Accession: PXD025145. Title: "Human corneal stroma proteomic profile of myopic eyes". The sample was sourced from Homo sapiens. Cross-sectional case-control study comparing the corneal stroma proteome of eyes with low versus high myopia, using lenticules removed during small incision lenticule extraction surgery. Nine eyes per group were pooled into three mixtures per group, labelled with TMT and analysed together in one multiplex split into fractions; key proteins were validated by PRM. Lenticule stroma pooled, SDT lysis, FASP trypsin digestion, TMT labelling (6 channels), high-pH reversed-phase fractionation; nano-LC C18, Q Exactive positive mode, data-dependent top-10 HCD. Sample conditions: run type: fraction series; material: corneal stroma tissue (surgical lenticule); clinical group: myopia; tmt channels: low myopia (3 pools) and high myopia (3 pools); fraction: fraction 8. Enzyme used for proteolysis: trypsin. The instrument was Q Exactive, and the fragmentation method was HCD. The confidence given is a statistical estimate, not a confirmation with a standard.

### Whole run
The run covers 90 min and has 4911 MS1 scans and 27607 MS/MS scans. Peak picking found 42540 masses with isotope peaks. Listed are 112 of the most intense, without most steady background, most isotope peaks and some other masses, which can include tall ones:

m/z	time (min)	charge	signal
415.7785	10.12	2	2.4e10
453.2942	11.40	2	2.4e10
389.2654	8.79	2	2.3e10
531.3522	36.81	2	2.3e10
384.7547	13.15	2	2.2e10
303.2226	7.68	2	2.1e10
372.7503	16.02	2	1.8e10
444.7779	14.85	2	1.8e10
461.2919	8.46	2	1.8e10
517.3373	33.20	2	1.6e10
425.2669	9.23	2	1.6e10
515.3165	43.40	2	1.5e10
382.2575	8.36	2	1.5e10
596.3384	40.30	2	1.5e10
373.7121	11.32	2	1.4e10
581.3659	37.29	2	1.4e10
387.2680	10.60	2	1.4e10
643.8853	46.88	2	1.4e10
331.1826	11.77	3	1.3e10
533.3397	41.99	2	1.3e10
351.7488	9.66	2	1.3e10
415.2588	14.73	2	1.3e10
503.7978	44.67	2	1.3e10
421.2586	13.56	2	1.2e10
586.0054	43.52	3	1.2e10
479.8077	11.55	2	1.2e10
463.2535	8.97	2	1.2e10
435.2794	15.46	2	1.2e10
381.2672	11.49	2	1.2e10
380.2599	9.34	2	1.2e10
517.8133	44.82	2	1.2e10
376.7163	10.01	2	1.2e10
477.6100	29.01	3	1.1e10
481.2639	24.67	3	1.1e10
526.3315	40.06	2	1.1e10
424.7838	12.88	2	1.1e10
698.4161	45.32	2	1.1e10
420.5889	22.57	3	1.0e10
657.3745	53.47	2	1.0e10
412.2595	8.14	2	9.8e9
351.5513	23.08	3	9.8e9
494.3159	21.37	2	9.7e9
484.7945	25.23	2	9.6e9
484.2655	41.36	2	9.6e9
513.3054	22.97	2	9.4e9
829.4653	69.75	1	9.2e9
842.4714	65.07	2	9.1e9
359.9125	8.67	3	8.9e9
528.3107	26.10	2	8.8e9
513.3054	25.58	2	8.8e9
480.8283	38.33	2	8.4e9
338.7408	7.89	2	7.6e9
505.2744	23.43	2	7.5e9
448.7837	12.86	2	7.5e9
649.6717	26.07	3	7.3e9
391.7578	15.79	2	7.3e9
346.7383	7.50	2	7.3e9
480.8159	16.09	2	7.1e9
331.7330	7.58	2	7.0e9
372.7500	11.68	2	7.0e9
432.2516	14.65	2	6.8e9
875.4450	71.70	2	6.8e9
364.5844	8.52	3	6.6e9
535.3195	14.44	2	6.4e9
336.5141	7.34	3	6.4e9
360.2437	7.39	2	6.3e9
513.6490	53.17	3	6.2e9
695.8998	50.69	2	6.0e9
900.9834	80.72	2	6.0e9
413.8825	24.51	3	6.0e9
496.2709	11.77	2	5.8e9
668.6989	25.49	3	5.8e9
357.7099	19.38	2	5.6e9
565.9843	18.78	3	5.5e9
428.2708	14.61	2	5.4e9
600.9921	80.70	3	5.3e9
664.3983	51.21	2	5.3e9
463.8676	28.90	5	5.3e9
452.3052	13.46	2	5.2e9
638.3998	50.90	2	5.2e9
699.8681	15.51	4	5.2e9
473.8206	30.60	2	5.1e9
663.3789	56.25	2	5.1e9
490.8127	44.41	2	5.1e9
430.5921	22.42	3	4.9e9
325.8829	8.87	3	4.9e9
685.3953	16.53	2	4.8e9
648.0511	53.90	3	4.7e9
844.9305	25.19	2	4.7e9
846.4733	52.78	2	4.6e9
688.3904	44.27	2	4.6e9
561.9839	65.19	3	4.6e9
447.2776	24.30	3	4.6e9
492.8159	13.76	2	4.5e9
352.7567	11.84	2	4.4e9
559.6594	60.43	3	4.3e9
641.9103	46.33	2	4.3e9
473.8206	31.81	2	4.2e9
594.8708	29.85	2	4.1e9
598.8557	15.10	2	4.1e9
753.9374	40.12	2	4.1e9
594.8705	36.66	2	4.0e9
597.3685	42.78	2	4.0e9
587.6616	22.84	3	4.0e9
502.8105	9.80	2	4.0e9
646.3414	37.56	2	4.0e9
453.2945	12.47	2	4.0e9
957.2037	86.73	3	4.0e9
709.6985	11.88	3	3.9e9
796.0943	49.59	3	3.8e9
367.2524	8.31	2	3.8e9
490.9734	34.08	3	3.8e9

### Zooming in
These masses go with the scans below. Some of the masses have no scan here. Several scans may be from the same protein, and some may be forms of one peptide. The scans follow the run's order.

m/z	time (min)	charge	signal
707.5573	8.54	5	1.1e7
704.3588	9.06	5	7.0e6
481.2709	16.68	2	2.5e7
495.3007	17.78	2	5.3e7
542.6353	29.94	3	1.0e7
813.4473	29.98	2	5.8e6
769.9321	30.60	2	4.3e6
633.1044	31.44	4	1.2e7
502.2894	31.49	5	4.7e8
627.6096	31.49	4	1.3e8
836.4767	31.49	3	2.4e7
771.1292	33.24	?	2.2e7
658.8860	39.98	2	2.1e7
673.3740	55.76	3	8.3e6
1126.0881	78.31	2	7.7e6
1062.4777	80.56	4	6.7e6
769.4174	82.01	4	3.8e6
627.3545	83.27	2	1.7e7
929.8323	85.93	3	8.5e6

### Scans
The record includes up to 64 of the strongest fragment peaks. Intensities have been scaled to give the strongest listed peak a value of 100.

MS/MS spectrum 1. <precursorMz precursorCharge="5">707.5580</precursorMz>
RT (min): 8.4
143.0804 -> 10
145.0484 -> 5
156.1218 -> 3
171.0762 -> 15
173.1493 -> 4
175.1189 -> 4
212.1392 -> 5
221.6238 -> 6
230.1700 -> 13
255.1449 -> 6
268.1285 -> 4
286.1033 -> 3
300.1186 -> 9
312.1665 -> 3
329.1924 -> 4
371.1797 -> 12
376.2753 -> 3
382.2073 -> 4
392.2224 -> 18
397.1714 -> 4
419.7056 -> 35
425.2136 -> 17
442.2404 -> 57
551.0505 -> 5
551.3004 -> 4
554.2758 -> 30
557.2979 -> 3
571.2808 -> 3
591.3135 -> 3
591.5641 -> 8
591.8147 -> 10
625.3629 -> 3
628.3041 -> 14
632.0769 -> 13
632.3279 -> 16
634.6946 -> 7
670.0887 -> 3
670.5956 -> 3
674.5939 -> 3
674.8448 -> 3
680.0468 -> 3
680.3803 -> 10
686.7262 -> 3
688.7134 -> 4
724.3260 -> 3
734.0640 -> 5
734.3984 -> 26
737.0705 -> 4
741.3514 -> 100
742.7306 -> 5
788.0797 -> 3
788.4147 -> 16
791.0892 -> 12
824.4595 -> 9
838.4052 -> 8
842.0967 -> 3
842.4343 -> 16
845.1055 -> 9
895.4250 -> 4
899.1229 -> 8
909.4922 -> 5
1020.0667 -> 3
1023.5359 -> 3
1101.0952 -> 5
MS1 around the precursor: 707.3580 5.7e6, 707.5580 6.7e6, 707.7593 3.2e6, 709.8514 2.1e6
Peak assignments: 175.1189 -> y(1), 329.1924 -> y(3), 442.2404 -> y(4), 221.6238 -> y(4)(2+), 741.3514 -> y(7), 371.1797 -> y(7)(2+), 838.4052 -> y(8), 419.7056 -> y(8)(2+), 895.4250 -> y(9), 255.1449 -> y(2)-NH3, 312.1665 -> y(3)-NH3, 425.2136 -> y(4)-NH3, 724.3260 -> y(7)-NH3, 143.0804 -> internal P[Oxidation]G-CO, 171.0762 -> internal P[Oxidation]G, 268.1285 -> internal P[Oxidation]GP, 300.1186 -> internal EGP[Oxidation], 397.1714 -> internal P[Oxidation]GPE, 230.1700 -> whole tag
Top hit: [TMT6plex]-GEK[TMT6plex]GERGFP[Oxidation]GLEGHP[Oxidation]GLP[Oxidation]GFP[Oxidation]GPEGP[Oxidation]P[Oxidation]GPR
ID confidence: 0.20
Runners-up: [TMT6plex]-GEK[TMT6plex]GERGFP[Oxidation]GLEGHP[Oxidation]GLP[Oxidation]GFP[Oxidation]GP[Oxidation]EGPP[Oxidation]GPR 0.10; another sequence or form 0.70
The site of the modification is ambiguous.

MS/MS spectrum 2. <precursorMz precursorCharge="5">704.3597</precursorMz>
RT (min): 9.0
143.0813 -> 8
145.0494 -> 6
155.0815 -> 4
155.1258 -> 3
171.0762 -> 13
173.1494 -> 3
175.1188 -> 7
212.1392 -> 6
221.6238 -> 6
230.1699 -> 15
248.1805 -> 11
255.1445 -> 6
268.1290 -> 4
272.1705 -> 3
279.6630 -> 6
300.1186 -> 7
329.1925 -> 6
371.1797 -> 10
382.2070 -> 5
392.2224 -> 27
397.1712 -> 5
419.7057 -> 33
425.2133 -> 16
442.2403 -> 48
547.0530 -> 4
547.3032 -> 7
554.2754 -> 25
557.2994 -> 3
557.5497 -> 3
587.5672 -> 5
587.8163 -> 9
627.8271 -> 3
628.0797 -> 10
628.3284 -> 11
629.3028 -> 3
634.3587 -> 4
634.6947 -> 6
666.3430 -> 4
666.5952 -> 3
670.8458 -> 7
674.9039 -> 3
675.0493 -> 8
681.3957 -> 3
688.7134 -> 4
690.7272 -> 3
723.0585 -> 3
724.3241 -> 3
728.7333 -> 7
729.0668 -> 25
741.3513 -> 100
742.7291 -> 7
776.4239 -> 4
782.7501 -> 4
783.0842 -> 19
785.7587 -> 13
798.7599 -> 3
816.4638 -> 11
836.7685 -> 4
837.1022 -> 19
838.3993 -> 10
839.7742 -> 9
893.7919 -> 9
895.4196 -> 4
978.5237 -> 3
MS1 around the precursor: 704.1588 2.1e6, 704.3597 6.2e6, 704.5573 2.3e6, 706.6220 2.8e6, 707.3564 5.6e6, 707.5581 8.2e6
Peak assignments: 175.1188 -> y(1), 272.1705 -> y(2), 329.1925 -> y(3), 442.2403 -> y(4), 221.6238 -> y(4)(2+), 741.3513 -> y(7), 371.1797 -> y(7)(2+), 838.3993 -> y(8), 419.7057 -> y(8)(2+), 895.4196 -> y(9), 255.1445 -> y(2)-NH3, 425.2133 -> y(4)-NH3, 724.3241 -> y(7)-NH3, 268.1290 -> internal P[Oxidation]GP, 300.1186 -> internal EGP[Oxidation], 397.1712 -> internal P[Oxidation]GPE, 230.1699 -> whole tag
Top hit: [TMT6plex]-GEK[TMT6plex]GERGFP[Oxidation]GLEGHP[Oxidation]GLPGFP[Oxidation]GPEGP[Oxidation]P[Oxidation]GPR
ID confidence: 0.05
Runners-up: [TMT6plex]-GEK[TMT6plex]GERGFPGLEGHP[Oxidation]GLP[Oxidation]GFP[Oxidation]GPEGP[Oxidation]P[Oxidation]GPR 0.05; [TMT6plex]-GEK[TMT6plex]GERGFP[Oxidation]GLEGHP[Oxidation]GLP[Oxidation]GFPGPEGP[Oxidation]P[Oxidation]GPR 0.05; [TMT6plex]-GEK[TMT6plex]GERGFP[Oxidation]GLEGHPGLP[Oxidation]GFP[Oxidation]GPEGP[Oxidation]P[Oxidation]GPR 0.05; another sequence or form 0.80
The site of the modification is ambiguous.

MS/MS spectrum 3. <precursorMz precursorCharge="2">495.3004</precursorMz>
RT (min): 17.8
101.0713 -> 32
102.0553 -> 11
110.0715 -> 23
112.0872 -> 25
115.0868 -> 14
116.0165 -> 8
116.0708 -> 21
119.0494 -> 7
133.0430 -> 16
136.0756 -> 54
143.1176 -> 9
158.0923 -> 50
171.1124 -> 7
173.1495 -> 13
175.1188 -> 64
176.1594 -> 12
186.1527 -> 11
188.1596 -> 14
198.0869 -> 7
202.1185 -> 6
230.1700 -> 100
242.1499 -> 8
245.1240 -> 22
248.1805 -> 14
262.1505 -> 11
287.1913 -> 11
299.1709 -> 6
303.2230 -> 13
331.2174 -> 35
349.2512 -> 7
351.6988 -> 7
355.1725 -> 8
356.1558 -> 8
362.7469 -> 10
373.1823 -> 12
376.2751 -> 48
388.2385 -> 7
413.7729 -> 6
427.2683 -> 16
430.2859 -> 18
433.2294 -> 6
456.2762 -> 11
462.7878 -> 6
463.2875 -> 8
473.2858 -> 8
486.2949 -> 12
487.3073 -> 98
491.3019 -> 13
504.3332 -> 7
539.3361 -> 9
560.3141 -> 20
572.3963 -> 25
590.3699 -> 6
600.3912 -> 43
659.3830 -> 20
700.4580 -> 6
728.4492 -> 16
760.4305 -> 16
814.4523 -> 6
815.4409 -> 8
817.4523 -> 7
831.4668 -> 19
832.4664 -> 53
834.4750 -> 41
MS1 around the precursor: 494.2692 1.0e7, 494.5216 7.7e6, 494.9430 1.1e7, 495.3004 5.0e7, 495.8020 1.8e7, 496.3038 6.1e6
Peak assignments: 175.1188 -> y(1), 262.1505 -> y(2), 560.3141 -> y(5), 659.3830 -> y(6), 331.2174 -> b(1), 430.2859 -> b(2), 487.3073 -> b(3), 600.3912 -> b(4), 728.4492 -> b(5), 158.0923 -> y(1)-NH3, 245.1240 -> y(2)-NH3, 373.1823 -> y(3)-NH3, 303.2230 -> a(1), 572.3963 -> a(4), 700.4580 -> a(5), 486.2949 -> prec-H2O(2+), 299.1709 -> internal GLQ, 101.0713 -> Q immonium, 112.0872 -> R-NH3 immonium, 230.1700 -> whole tag
Top hit: [TMT6plex]-TVGLQSR
ID confidence: 0.95

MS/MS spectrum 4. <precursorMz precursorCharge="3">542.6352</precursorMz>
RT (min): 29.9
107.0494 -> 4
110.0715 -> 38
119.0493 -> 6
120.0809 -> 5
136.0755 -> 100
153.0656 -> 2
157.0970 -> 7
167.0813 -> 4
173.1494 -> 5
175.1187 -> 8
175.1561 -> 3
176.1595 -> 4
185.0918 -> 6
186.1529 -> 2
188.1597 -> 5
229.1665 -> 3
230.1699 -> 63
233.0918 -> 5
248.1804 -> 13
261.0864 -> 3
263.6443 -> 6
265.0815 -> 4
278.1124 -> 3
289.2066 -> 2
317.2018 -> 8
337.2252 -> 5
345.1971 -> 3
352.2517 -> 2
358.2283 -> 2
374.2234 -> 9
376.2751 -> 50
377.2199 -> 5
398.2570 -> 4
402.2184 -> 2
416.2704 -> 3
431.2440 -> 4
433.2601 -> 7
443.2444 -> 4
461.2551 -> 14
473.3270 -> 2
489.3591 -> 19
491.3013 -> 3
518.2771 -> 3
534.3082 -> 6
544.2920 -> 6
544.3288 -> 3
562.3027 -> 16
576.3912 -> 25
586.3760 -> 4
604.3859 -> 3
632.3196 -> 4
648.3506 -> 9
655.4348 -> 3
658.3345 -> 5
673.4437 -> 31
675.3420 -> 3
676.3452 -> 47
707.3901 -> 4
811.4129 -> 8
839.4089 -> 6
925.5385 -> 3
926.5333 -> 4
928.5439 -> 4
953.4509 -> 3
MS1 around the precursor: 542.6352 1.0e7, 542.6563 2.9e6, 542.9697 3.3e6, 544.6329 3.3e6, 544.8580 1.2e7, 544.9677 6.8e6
Peak assignments: 376.2751 -> y(1), 489.3591 -> y(2), 576.3912 -> y(3), 673.4437 -> y(4), 337.2252 -> y(4)(2+), 317.2018 -> b(1), 374.2234 -> b(2), 461.2551 -> b(3), 562.3027 -> b(4), 676.3452 -> b(5), 839.4089 -> b(6), 953.4509 -> b(7), 655.4348 -> y(4)-H2O, 443.2444 -> b(3)-H2O, 544.2920 -> b(4)-H2O, 658.3345 -> b(5)-H2O, 289.2066 -> a(1), 433.2601 -> a(3), 534.3082 -> a(4), 648.3506 -> a(5), 811.4129 -> a(6), 157.0970 -> internal PS-CO, 167.0813 -> internal PS-H2O, 185.0918 -> internal PS, 278.1124 -> internal NY, 136.0755 -> Y immonium, 230.1699 -> whole tag
Top hit: [TMT6plex]-SGSTNYNPSLK[TMT6plex]
ID confidence: 0.99

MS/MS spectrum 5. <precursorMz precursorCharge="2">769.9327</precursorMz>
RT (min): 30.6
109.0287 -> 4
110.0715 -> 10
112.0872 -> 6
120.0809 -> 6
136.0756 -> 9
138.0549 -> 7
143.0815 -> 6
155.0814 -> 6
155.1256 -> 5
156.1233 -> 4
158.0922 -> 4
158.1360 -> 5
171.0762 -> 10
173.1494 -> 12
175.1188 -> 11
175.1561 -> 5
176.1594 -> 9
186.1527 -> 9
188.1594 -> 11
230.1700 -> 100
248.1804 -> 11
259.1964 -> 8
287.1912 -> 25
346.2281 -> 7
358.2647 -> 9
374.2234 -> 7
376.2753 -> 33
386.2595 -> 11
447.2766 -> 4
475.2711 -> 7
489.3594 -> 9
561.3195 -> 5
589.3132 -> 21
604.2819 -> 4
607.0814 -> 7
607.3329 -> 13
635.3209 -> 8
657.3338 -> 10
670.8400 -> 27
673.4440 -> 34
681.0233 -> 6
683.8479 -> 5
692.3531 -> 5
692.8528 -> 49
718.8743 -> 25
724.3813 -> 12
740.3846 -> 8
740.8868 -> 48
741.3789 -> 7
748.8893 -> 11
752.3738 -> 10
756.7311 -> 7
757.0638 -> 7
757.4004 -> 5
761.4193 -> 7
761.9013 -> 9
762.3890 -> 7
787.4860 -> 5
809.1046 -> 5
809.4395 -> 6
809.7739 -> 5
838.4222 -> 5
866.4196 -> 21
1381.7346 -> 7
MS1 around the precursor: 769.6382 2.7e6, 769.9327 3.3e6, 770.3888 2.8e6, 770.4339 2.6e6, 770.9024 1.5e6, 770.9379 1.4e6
Compared with scan 4, this peptide measures about 87.03 Da lighter. Shared peaks include scan 4's y(1), y(2) and y(4). Shifted by that mass: scan 4's b(2) to 287.1912 (b(1) here), b(3) to 374.2234 (b(2) here), b(4) to 475.2711 (b(3) here), b(5) to 589.3132 (b(4) here), b(6) to 752.3738 (b(5) here).
Peak assignments: 376.2753 -> y(1), 489.3594 -> y(2), 673.4440 -> y(4), 787.4860 -> y(5), 287.1912 -> b(1), 374.2234 -> b(2), 475.2711 -> b(3), 589.3132 -> b(4), 752.3738 -> b(5), 866.4196 -> b(6), 358.2647 -> y(1)-H2O, 259.1964 -> a(1), 346.2281 -> a(2), 447.2766 -> a(3), 561.3195 -> a(4), 724.3813 -> a(5), 838.4222 -> a(6), 761.4193 -> prec-NH3(2+), 136.0756 -> Y immonium, 230.1700 -> whole tag
Top hit: [TMT6plex]-GSTNYNPSLK[TMT6plex]
ID confidence: 0.99

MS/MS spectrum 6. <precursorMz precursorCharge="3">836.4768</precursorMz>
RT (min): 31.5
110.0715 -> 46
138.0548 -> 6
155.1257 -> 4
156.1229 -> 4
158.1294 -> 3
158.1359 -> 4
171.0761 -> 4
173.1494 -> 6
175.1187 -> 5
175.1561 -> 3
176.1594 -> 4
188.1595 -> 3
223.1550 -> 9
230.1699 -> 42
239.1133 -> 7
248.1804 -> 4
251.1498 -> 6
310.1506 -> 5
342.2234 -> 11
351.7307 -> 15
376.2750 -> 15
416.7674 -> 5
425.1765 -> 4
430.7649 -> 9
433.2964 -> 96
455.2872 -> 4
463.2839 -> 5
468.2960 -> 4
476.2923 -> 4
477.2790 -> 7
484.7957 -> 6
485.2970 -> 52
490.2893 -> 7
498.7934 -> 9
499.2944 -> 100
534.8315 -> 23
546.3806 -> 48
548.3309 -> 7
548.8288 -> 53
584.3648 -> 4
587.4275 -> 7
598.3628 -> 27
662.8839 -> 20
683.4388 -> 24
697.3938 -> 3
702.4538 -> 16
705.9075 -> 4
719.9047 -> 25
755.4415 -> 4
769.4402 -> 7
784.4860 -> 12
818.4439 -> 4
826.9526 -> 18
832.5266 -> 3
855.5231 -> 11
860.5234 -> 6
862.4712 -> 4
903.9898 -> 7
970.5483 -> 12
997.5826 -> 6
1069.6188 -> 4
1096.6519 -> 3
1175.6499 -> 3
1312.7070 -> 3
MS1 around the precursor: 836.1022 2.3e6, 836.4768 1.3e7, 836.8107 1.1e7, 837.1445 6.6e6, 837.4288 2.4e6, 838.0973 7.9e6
Peak assignments: 376.2750 -> y(1), 433.2964 -> y(2), 546.3806 -> y(3), 683.4388 -> y(4), 342.2234 -> y(4)(2+), 784.4860 -> y(5), 855.5231 -> y(6), 970.5483 -> y(7), 1069.6188 -> y(8), 1312.7070 -> y(10), 587.4275 -> b(1), 702.4538 -> b(2), 351.7307 -> b(2)(2+), 860.5234 -> b(4), 430.7649 -> b(4)(2+), 997.5826 -> b(5), 499.2944 -> b(5)(2+), 1096.6519 -> b(6), 548.8288 -> b(6)(2+), 598.3628 -> b(7)(2+), 662.8839 -> b(8)(2+), 719.9047 -> b(9)(2+), 769.4402 -> b(10)(2+), 826.9526 -> b(11)(2+), 862.4712 -> b(12)(2+), 490.2893 -> b(5)-H2O(2+), 818.4439 -> b(11)-NH3(2+), 903.9898 -> b(13)-H2O(2+), 832.5266 -> a(4), 223.1550 -> internal HI-CO, 239.1133 -> internal TH, 251.1498 -> internal HI, 310.1506 -> internal ATH, 425.1765 -> internal DATH, 110.0715 -> H immonium, 230.1699 -> whole tag
Top hit: [TMT6plex]-K[TMT6plex]DGTHVVENVDATHIGK[TMT6plex]
ID confidence: 0.99

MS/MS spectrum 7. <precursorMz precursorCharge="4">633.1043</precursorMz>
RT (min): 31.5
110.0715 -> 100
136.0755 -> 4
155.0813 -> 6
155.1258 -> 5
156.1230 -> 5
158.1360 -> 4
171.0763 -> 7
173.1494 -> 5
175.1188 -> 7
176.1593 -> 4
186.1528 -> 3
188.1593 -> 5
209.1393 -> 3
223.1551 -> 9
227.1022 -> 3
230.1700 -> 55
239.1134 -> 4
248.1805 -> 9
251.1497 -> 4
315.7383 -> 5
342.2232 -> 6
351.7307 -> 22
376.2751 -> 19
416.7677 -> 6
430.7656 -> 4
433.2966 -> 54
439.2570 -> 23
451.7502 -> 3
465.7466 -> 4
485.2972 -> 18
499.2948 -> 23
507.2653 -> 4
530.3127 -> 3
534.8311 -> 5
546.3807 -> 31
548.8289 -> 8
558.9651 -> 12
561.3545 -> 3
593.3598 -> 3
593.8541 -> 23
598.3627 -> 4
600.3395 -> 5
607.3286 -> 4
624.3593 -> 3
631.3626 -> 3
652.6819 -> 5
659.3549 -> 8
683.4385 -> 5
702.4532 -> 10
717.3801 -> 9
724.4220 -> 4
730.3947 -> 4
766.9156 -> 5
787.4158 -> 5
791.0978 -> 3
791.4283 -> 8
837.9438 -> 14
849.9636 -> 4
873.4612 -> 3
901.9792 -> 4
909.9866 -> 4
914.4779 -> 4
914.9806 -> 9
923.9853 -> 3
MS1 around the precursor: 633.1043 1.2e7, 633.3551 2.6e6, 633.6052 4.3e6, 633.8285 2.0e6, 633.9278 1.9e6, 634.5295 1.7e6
Against scan 6, this peptide measures about 21.98 Da heavier. Recurring here: that scan's b(5)(2+), b(6)(2+), b(7)(2+), y(1), y(2), y(3), y(4) and y(4)(2+). Shifted by that mass, divided by the ion's charge: that scan's b(11)(2+) to 837.9438, b(12)(2+) to 873.4612.
Peak assignments: 376.2751 -> y(1), 433.2966 -> y(2), 546.3807 -> y(3), 683.4385 -> y(4), 342.2232 -> y(4)(2+), 717.3801 -> y(11)(2+), 766.9156 -> y(12)(2+), 914.4779 -> y(15)(2+), 702.4532 -> b(2), 351.7307 -> b(2)(2+), 430.7656 -> b(4)(2+), 499.2948 -> b(5)(2+), 548.8289 -> b(6)(2+), 598.3627 -> b(7)(2+), 837.9438 -> b(11)(2+), 558.9651 -> b(11)(3+), 873.4612 -> b(12)(2+), 923.9853 -> b(13)(2+), 914.9806 -> b(13)-H2O(2+), 223.1551 -> internal HI-CO, 239.1134 -> internal TH, 251.1497 -> internal HI, 110.0715 -> H immonium, 230.1700 -> whole tag
Top hit: [TMT6plex]-K[TMT6plex]DGTHVVENVDATHIGK[TMT6plex] + a sodium ion in place of a proton (+21.982 Da) (site open)
ID confidence: 0.90

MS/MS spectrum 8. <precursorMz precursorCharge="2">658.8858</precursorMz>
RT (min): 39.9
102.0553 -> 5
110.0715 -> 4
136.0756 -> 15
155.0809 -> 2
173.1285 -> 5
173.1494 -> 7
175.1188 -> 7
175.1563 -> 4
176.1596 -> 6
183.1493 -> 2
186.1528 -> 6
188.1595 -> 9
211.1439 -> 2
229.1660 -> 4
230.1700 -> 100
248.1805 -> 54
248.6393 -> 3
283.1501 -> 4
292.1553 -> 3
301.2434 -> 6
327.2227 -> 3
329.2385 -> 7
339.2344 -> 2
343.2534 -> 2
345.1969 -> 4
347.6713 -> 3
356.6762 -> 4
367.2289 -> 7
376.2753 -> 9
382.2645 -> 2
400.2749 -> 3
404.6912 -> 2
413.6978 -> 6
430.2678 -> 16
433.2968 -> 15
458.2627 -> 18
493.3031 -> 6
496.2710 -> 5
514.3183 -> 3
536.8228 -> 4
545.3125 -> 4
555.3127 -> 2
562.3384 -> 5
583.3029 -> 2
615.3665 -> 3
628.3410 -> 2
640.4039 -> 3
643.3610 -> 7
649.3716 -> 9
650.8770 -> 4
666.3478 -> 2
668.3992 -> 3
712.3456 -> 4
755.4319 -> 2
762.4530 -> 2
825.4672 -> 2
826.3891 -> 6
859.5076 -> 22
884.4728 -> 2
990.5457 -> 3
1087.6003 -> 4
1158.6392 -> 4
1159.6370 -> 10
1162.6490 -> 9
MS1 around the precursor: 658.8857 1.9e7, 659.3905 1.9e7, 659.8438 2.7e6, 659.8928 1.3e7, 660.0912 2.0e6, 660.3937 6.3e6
Peak assignments: 376.2753 -> y(1), 433.2968 -> y(2), 562.3384 -> y(3), 649.3716 -> y(4), 762.4530 -> y(5), 859.5076 -> y(6), 990.5457 -> y(7), 327.2227 -> b(1), 458.2627 -> b(2), 555.3127 -> b(3), 668.3992 -> b(4), 755.4319 -> b(5), 884.4728 -> b(6), 545.3125 -> y(3)-NH3, 430.2678 -> a(2), 640.4039 -> a(4), 102.0553 -> E immonium, 230.1700 -> whole tag
Top hit: [TMT6plex]-PMPLSEGK[TMT6plex]
ID confidence: 0.99

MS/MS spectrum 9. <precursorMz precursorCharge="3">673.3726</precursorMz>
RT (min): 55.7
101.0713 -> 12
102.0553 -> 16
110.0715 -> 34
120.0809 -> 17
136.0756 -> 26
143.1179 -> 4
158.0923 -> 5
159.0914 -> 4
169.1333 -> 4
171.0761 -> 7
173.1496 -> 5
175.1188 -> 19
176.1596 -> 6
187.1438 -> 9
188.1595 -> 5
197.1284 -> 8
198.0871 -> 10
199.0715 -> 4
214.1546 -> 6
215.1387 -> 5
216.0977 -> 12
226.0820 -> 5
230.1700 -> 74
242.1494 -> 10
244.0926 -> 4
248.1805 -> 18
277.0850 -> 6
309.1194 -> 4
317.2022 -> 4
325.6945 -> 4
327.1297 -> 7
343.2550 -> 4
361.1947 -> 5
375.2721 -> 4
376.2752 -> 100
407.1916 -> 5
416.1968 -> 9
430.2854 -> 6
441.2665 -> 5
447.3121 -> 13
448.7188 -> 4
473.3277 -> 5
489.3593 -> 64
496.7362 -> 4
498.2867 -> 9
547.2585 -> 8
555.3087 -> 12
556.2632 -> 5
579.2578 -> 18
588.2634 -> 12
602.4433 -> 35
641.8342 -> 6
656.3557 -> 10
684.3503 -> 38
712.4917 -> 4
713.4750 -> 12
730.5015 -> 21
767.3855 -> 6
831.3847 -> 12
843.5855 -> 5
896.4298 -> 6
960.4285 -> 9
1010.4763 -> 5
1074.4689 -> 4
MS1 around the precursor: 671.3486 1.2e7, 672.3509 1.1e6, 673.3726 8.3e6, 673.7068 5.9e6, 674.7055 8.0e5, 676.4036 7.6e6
Peak assignments: 376.2752 -> y(1), 489.3593 -> y(2), 602.4433 -> y(3), 730.5015 -> y(4), 843.5855 -> y(5), 441.2665 -> b(3), 498.2867 -> b(4), 555.3087 -> b(5), 684.3503 -> b(6), 831.3847 -> b(7), 960.4285 -> b(8), 1074.4689 -> b(9), 712.4917 -> y(4)-H2O, 713.4750 -> y(4)-NH3, 767.3855 -> b(7)-CH4SO, 896.4298 -> b(8)-CH4SO, 1010.4763 -> b(9)-CH4SO, 656.3557 -> a(6), 226.0820 -> internal GGE-H2O, 244.0926 -> internal GGE, 101.0713 -> Q immonium, 102.0553 -> E immonium, 230.1700 -> whole tag
Top hit: [TMT6plex]-PGGGGEM[Oxidation]ENTLQLIK[TMT6plex]
ID confidence: 0.99

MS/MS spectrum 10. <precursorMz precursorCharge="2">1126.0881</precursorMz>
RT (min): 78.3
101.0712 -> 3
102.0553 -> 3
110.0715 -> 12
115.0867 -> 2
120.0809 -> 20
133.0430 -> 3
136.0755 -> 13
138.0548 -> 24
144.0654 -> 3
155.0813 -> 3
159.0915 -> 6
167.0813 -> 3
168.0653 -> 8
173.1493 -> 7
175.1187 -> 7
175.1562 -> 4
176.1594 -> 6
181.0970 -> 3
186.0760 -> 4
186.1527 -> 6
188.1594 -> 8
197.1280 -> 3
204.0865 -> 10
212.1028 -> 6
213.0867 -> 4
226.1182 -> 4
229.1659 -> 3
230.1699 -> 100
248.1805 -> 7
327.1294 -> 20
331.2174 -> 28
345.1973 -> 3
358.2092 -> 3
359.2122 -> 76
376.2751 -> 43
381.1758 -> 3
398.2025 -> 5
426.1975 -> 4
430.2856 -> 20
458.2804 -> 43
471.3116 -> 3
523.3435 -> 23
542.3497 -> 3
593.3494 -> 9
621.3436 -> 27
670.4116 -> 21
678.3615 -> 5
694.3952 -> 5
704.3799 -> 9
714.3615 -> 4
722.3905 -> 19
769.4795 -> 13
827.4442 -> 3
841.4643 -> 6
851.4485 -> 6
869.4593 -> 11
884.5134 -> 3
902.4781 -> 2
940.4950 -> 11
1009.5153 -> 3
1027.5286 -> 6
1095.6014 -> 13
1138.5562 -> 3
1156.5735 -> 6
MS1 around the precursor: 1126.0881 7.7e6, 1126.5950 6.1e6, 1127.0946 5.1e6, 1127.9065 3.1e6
Peak assignments: 376.2751 -> y(1), 523.3435 -> y(2), 670.4116 -> y(3), 769.4795 -> y(4), 884.5134 -> y(5), 1095.6014 -> y(7), 359.2122 -> b(1), 458.2804 -> b(2), 621.3436 -> b(3), 722.3905 -> b(4), 869.4593 -> b(5), 940.4950 -> b(6), 1027.5286 -> b(7), 1156.5735 -> b(8), 704.3799 -> b(4)-H2O, 851.4485 -> b(5)-H2O, 1009.5153 -> b(7)-H2O, 1138.5562 -> b(8)-H2O, 331.2174 -> a(1), 430.2856 -> a(2), 593.3494 -> a(3), 694.3952 -> a(4), 841.4643 -> a(5), 212.1028 -> internal PN, 327.1294 -> internal PND, 426.1975 -> internal PNDV, 102.0553 -> E immonium, 120.0809 -> F immonium, 136.0755 -> Y immonium, 230.1699 -> whole tag
Top hit: [TMT6plex]-EVYTFASEPNDVFFK[TMT6plex]
ID confidence: 0.99

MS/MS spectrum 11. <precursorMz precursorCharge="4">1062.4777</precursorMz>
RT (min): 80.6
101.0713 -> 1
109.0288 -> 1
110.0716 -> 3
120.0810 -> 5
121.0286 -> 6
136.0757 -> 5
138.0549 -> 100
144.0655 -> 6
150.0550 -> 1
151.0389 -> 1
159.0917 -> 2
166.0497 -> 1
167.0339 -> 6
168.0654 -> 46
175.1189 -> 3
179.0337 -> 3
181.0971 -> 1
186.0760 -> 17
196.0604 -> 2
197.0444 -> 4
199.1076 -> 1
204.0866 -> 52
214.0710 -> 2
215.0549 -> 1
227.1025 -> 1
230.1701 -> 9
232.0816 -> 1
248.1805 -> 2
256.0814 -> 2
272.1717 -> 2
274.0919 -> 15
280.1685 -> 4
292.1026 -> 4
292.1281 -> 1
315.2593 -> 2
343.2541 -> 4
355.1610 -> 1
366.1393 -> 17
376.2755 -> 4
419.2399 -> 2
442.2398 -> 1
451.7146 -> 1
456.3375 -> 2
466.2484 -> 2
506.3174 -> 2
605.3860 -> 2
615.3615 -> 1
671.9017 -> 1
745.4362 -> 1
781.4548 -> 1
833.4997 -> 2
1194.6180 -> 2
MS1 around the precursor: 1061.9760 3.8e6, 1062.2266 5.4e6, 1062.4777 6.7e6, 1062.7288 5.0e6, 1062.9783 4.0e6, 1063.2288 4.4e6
Peak assignments: nothing assigned
Top hit: no confident match

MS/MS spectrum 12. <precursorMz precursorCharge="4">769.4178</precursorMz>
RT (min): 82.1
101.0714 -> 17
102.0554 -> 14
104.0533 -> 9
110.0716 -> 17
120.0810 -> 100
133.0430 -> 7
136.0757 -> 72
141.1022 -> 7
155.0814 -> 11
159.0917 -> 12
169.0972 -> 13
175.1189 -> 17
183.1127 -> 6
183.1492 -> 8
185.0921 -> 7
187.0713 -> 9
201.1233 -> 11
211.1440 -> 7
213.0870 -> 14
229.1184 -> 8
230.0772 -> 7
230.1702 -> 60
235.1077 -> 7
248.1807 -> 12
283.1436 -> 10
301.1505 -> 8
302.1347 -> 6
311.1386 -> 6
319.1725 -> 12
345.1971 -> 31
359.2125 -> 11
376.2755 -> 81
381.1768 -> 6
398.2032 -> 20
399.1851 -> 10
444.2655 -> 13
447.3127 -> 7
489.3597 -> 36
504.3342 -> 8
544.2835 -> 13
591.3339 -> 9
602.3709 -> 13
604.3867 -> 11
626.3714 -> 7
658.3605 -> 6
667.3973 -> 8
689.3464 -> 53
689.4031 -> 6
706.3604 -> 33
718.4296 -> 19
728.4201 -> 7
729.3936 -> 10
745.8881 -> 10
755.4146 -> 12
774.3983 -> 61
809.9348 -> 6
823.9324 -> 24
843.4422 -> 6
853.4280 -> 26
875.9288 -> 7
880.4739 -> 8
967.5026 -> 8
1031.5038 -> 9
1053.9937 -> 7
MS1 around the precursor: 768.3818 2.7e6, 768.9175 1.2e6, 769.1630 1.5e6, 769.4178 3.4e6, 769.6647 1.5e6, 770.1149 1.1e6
Peak assignments: 376.2755 -> y(1), 489.3597 -> y(2), 604.3867 -> y(3), 718.4296 -> y(4), 359.2125 -> b(1), 689.3464 -> b(9)(2+), 745.8881 -> b(10)(2+), 774.3983 -> b(11)(2+), 823.9324 -> b(12)(2+), 880.4739 -> b(13)(2+), 187.0713 -> internal GE, 201.1233 -> internal DI-CO, 229.1184 -> internal DI, 230.0772 -> internal ND, 283.1436 -> internal FY-CO, 311.1386 -> internal FY, 102.0554 -> E immonium, 120.0810 -> F immonium, 136.0757 -> Y immonium, 230.1702 -> whole tag
Top hit: [TMT6plex]-EREEYVLNDIGVIFYGEVNDIK[TMT6plex] isolated at M+2
ID confidence: 0.90

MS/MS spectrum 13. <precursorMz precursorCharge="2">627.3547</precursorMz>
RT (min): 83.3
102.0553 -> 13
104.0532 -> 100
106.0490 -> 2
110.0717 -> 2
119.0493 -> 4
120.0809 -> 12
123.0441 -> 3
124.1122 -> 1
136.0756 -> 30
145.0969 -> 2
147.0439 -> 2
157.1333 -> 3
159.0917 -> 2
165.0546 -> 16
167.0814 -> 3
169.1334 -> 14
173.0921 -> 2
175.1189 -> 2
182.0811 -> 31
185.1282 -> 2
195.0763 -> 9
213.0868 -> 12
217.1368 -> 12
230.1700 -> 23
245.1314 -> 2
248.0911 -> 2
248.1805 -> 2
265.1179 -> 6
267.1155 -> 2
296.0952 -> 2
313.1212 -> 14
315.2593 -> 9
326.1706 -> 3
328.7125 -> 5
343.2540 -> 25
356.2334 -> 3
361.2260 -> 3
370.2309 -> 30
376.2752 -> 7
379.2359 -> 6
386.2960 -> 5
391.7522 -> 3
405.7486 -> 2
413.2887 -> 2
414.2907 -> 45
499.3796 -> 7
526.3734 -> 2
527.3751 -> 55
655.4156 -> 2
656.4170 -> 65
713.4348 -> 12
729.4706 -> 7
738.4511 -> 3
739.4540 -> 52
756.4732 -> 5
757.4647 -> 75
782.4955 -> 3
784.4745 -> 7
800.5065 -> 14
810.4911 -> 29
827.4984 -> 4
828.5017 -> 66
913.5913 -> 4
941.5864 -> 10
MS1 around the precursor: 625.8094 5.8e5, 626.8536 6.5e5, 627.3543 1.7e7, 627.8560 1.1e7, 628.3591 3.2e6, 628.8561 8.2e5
Peak assignments: 182.0811 -> y(1), 313.1212 -> y(2), 343.2540 -> b(1), 414.2907 -> b(2), 527.3751 -> b(3), 656.4170 -> b(4), 757.4647 -> b(5), 828.5017 -> b(6), 941.5864 -> b(7), 739.4540 -> b(5)-H2O, 810.4911 -> b(6)-H2O, 315.2593 -> a(1), 386.2960 -> a(2), 499.3796 -> a(3), 729.4706 -> a(5), 800.5065 -> a(6), 913.5913 -> a(7), 145.0969 -> internal TA-CO, 157.1333 -> internal AL-CO, 173.0921 -> internal TA, 185.1282 -> internal AL, 217.1368 -> internal LM-CO, 245.1314 -> internal LM, 102.0553 -> E immonium, 104.0532 -> M immonium, 136.0756 -> Y immonium, 230.1700 -> whole tag
Top hit: [TMT6plex]-LALETALMY
ID confidence: 0.99

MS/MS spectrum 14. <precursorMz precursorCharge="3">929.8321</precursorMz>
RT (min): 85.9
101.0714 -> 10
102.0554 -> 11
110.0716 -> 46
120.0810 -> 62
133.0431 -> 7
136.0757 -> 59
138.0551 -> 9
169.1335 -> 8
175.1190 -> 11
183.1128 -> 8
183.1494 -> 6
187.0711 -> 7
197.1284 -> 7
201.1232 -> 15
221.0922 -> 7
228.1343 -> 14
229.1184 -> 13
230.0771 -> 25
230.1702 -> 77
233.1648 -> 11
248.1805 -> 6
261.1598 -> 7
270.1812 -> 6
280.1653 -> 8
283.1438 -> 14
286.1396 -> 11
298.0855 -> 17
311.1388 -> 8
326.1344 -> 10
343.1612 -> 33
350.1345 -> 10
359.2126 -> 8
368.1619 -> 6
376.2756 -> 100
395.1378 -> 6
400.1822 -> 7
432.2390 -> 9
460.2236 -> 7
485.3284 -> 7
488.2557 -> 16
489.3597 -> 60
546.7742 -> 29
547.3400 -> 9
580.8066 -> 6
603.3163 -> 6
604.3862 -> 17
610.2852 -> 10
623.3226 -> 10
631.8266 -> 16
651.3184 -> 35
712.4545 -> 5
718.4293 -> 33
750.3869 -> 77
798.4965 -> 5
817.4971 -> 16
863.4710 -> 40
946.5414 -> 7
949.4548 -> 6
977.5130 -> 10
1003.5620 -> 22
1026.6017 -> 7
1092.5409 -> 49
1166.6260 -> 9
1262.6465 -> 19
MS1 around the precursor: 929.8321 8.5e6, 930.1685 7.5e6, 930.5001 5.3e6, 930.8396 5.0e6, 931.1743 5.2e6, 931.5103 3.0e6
Peak assignments: 376.2756 -> y(1), 489.3597 -> y(2), 604.3862 -> y(3), 718.4293 -> y(4), 817.4971 -> y(5), 946.5414 -> y(6), 1003.5620 -> y(7), 1166.6260 -> y(8), 359.2126 -> b(1), 488.2557 -> b(2), 651.3184 -> b(3), 750.3869 -> b(4), 863.4710 -> b(5), 977.5130 -> b(6), 1092.5409 -> b(7), 1262.6465 -> b(9), 623.3226 -> a(3), 187.0711 -> internal GE, 201.1232 -> internal DI-CO, 221.0922 -> internal YG, 228.1343 -> internal LN, 229.1184 -> internal DI, 230.0771 -> internal ND, 233.1648 -> internal IF-CO, 261.1598 -> internal IF, 270.1812 -> internal IGV, 283.1438 -> internal FY-CO, 286.1396 -> internal DIG, 311.1388 -> internal FY, 343.1612 -> internal LND, 350.1345 -> internal YGE, 368.1619 -> internal FYG, 400.1822 -> internal NDIG, 102.0554 -> E immonium, 120.0810 -> F immonium, 136.0757 -> Y immonium, 230.1702 -> whole tag
Top hit: [TMT6plex]-EEYVLNDIGVIFYGEVNDIK[TMT6plex]
ID confidence: 0.99

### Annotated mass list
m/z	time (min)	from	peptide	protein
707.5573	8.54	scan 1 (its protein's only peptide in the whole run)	[TMT6plex]-GEK[TMT6plex]GERGFP[Oxidation]GLEGHP[Oxidation]GLP[Oxidation]GFP[Oxidation]GPEGP[Oxidation]P[Oxidation]GPR (only a guess)	COL4A5, if the peptide is right (rests on one peptide)
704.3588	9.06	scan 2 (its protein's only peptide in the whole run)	[TMT6plex]-GEK[TMT6plex]GERGFP[Oxidation]GLEGHP[Oxidation]GLPGFP[Oxidation]GPEGP[Oxidation]P[Oxidation]GPR (only a guess)	COL4A5, if the peptide is right (rests on one peptide)
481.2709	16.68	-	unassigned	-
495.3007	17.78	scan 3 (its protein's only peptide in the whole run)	[TMT6plex]-TVGLQSR	HSD17B12 (rests on one peptide)
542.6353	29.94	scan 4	[TMT6plex]-SGSTNYNPSLK[TMT6plex]	IGHV4-4 (or a close relative)
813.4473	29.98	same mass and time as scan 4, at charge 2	[TMT6plex]-SGSTNYNPSLK[TMT6plex]	IGHV4-4 (or a close relative)
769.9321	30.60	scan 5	[TMT6plex]-GSTNYNPSLK[TMT6plex]	IGHV4-4 (or a close relative)
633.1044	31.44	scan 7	[TMT6plex]-K[TMT6plex]DGTHVVENVDATHIGK[TMT6plex], carrying a sodium ion in place of a proton (+21.982 Da) at an undetermined site	F13A1
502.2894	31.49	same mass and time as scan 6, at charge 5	[TMT6plex]-K[TMT6plex]DGTHVVENVDATHIGK[TMT6plex]	F13A1
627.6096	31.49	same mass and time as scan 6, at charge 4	[TMT6plex]-K[TMT6plex]DGTHVVENVDATHIGK[TMT6plex]	F13A1
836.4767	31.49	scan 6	[TMT6plex]-K[TMT6plex]DGTHVVENVDATHIGK[TMT6plex]	F13A1
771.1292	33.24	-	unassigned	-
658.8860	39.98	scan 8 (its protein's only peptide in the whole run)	[TMT6plex]-PMPLSEGK[TMT6plex]	BCL2L13 (rests on one peptide)
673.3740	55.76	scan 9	[TMT6plex]-PGGGGEM[Oxidation]ENTLQLIK[TMT6plex]	OLFML3
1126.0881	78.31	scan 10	[TMT6plex]-EVYTFASEPNDVFFK[TMT6plex]	COL6A3
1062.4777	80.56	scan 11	unassigned	-
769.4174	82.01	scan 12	[TMT6plex]-EREEYVLNDIGVIFYGEVNDIK[TMT6plex] isolated at M+2	F13A1
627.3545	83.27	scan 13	[TMT6plex]-LALETALMY	F13A1
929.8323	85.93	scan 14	[TMT6plex]-EEYVLNDIGVIFYGEVNDIK[TMT6plex]	F13A1

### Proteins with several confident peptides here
- Scans 4 and 5: 2 peptides of Immunoglobulin heavy variable 4-4 (IGHV4-4, A0A075B6R2). These scans cover residues 74-84 of its 117 residues. Each could also come from a close relative.
- Scans 6, 7, 12, 13 and 14: 4 peptides of Coagulation factor XIII A chain (F13A1, P00488). These scans cover residues 201-222, 447-463 and 493-501 of its 732 residues.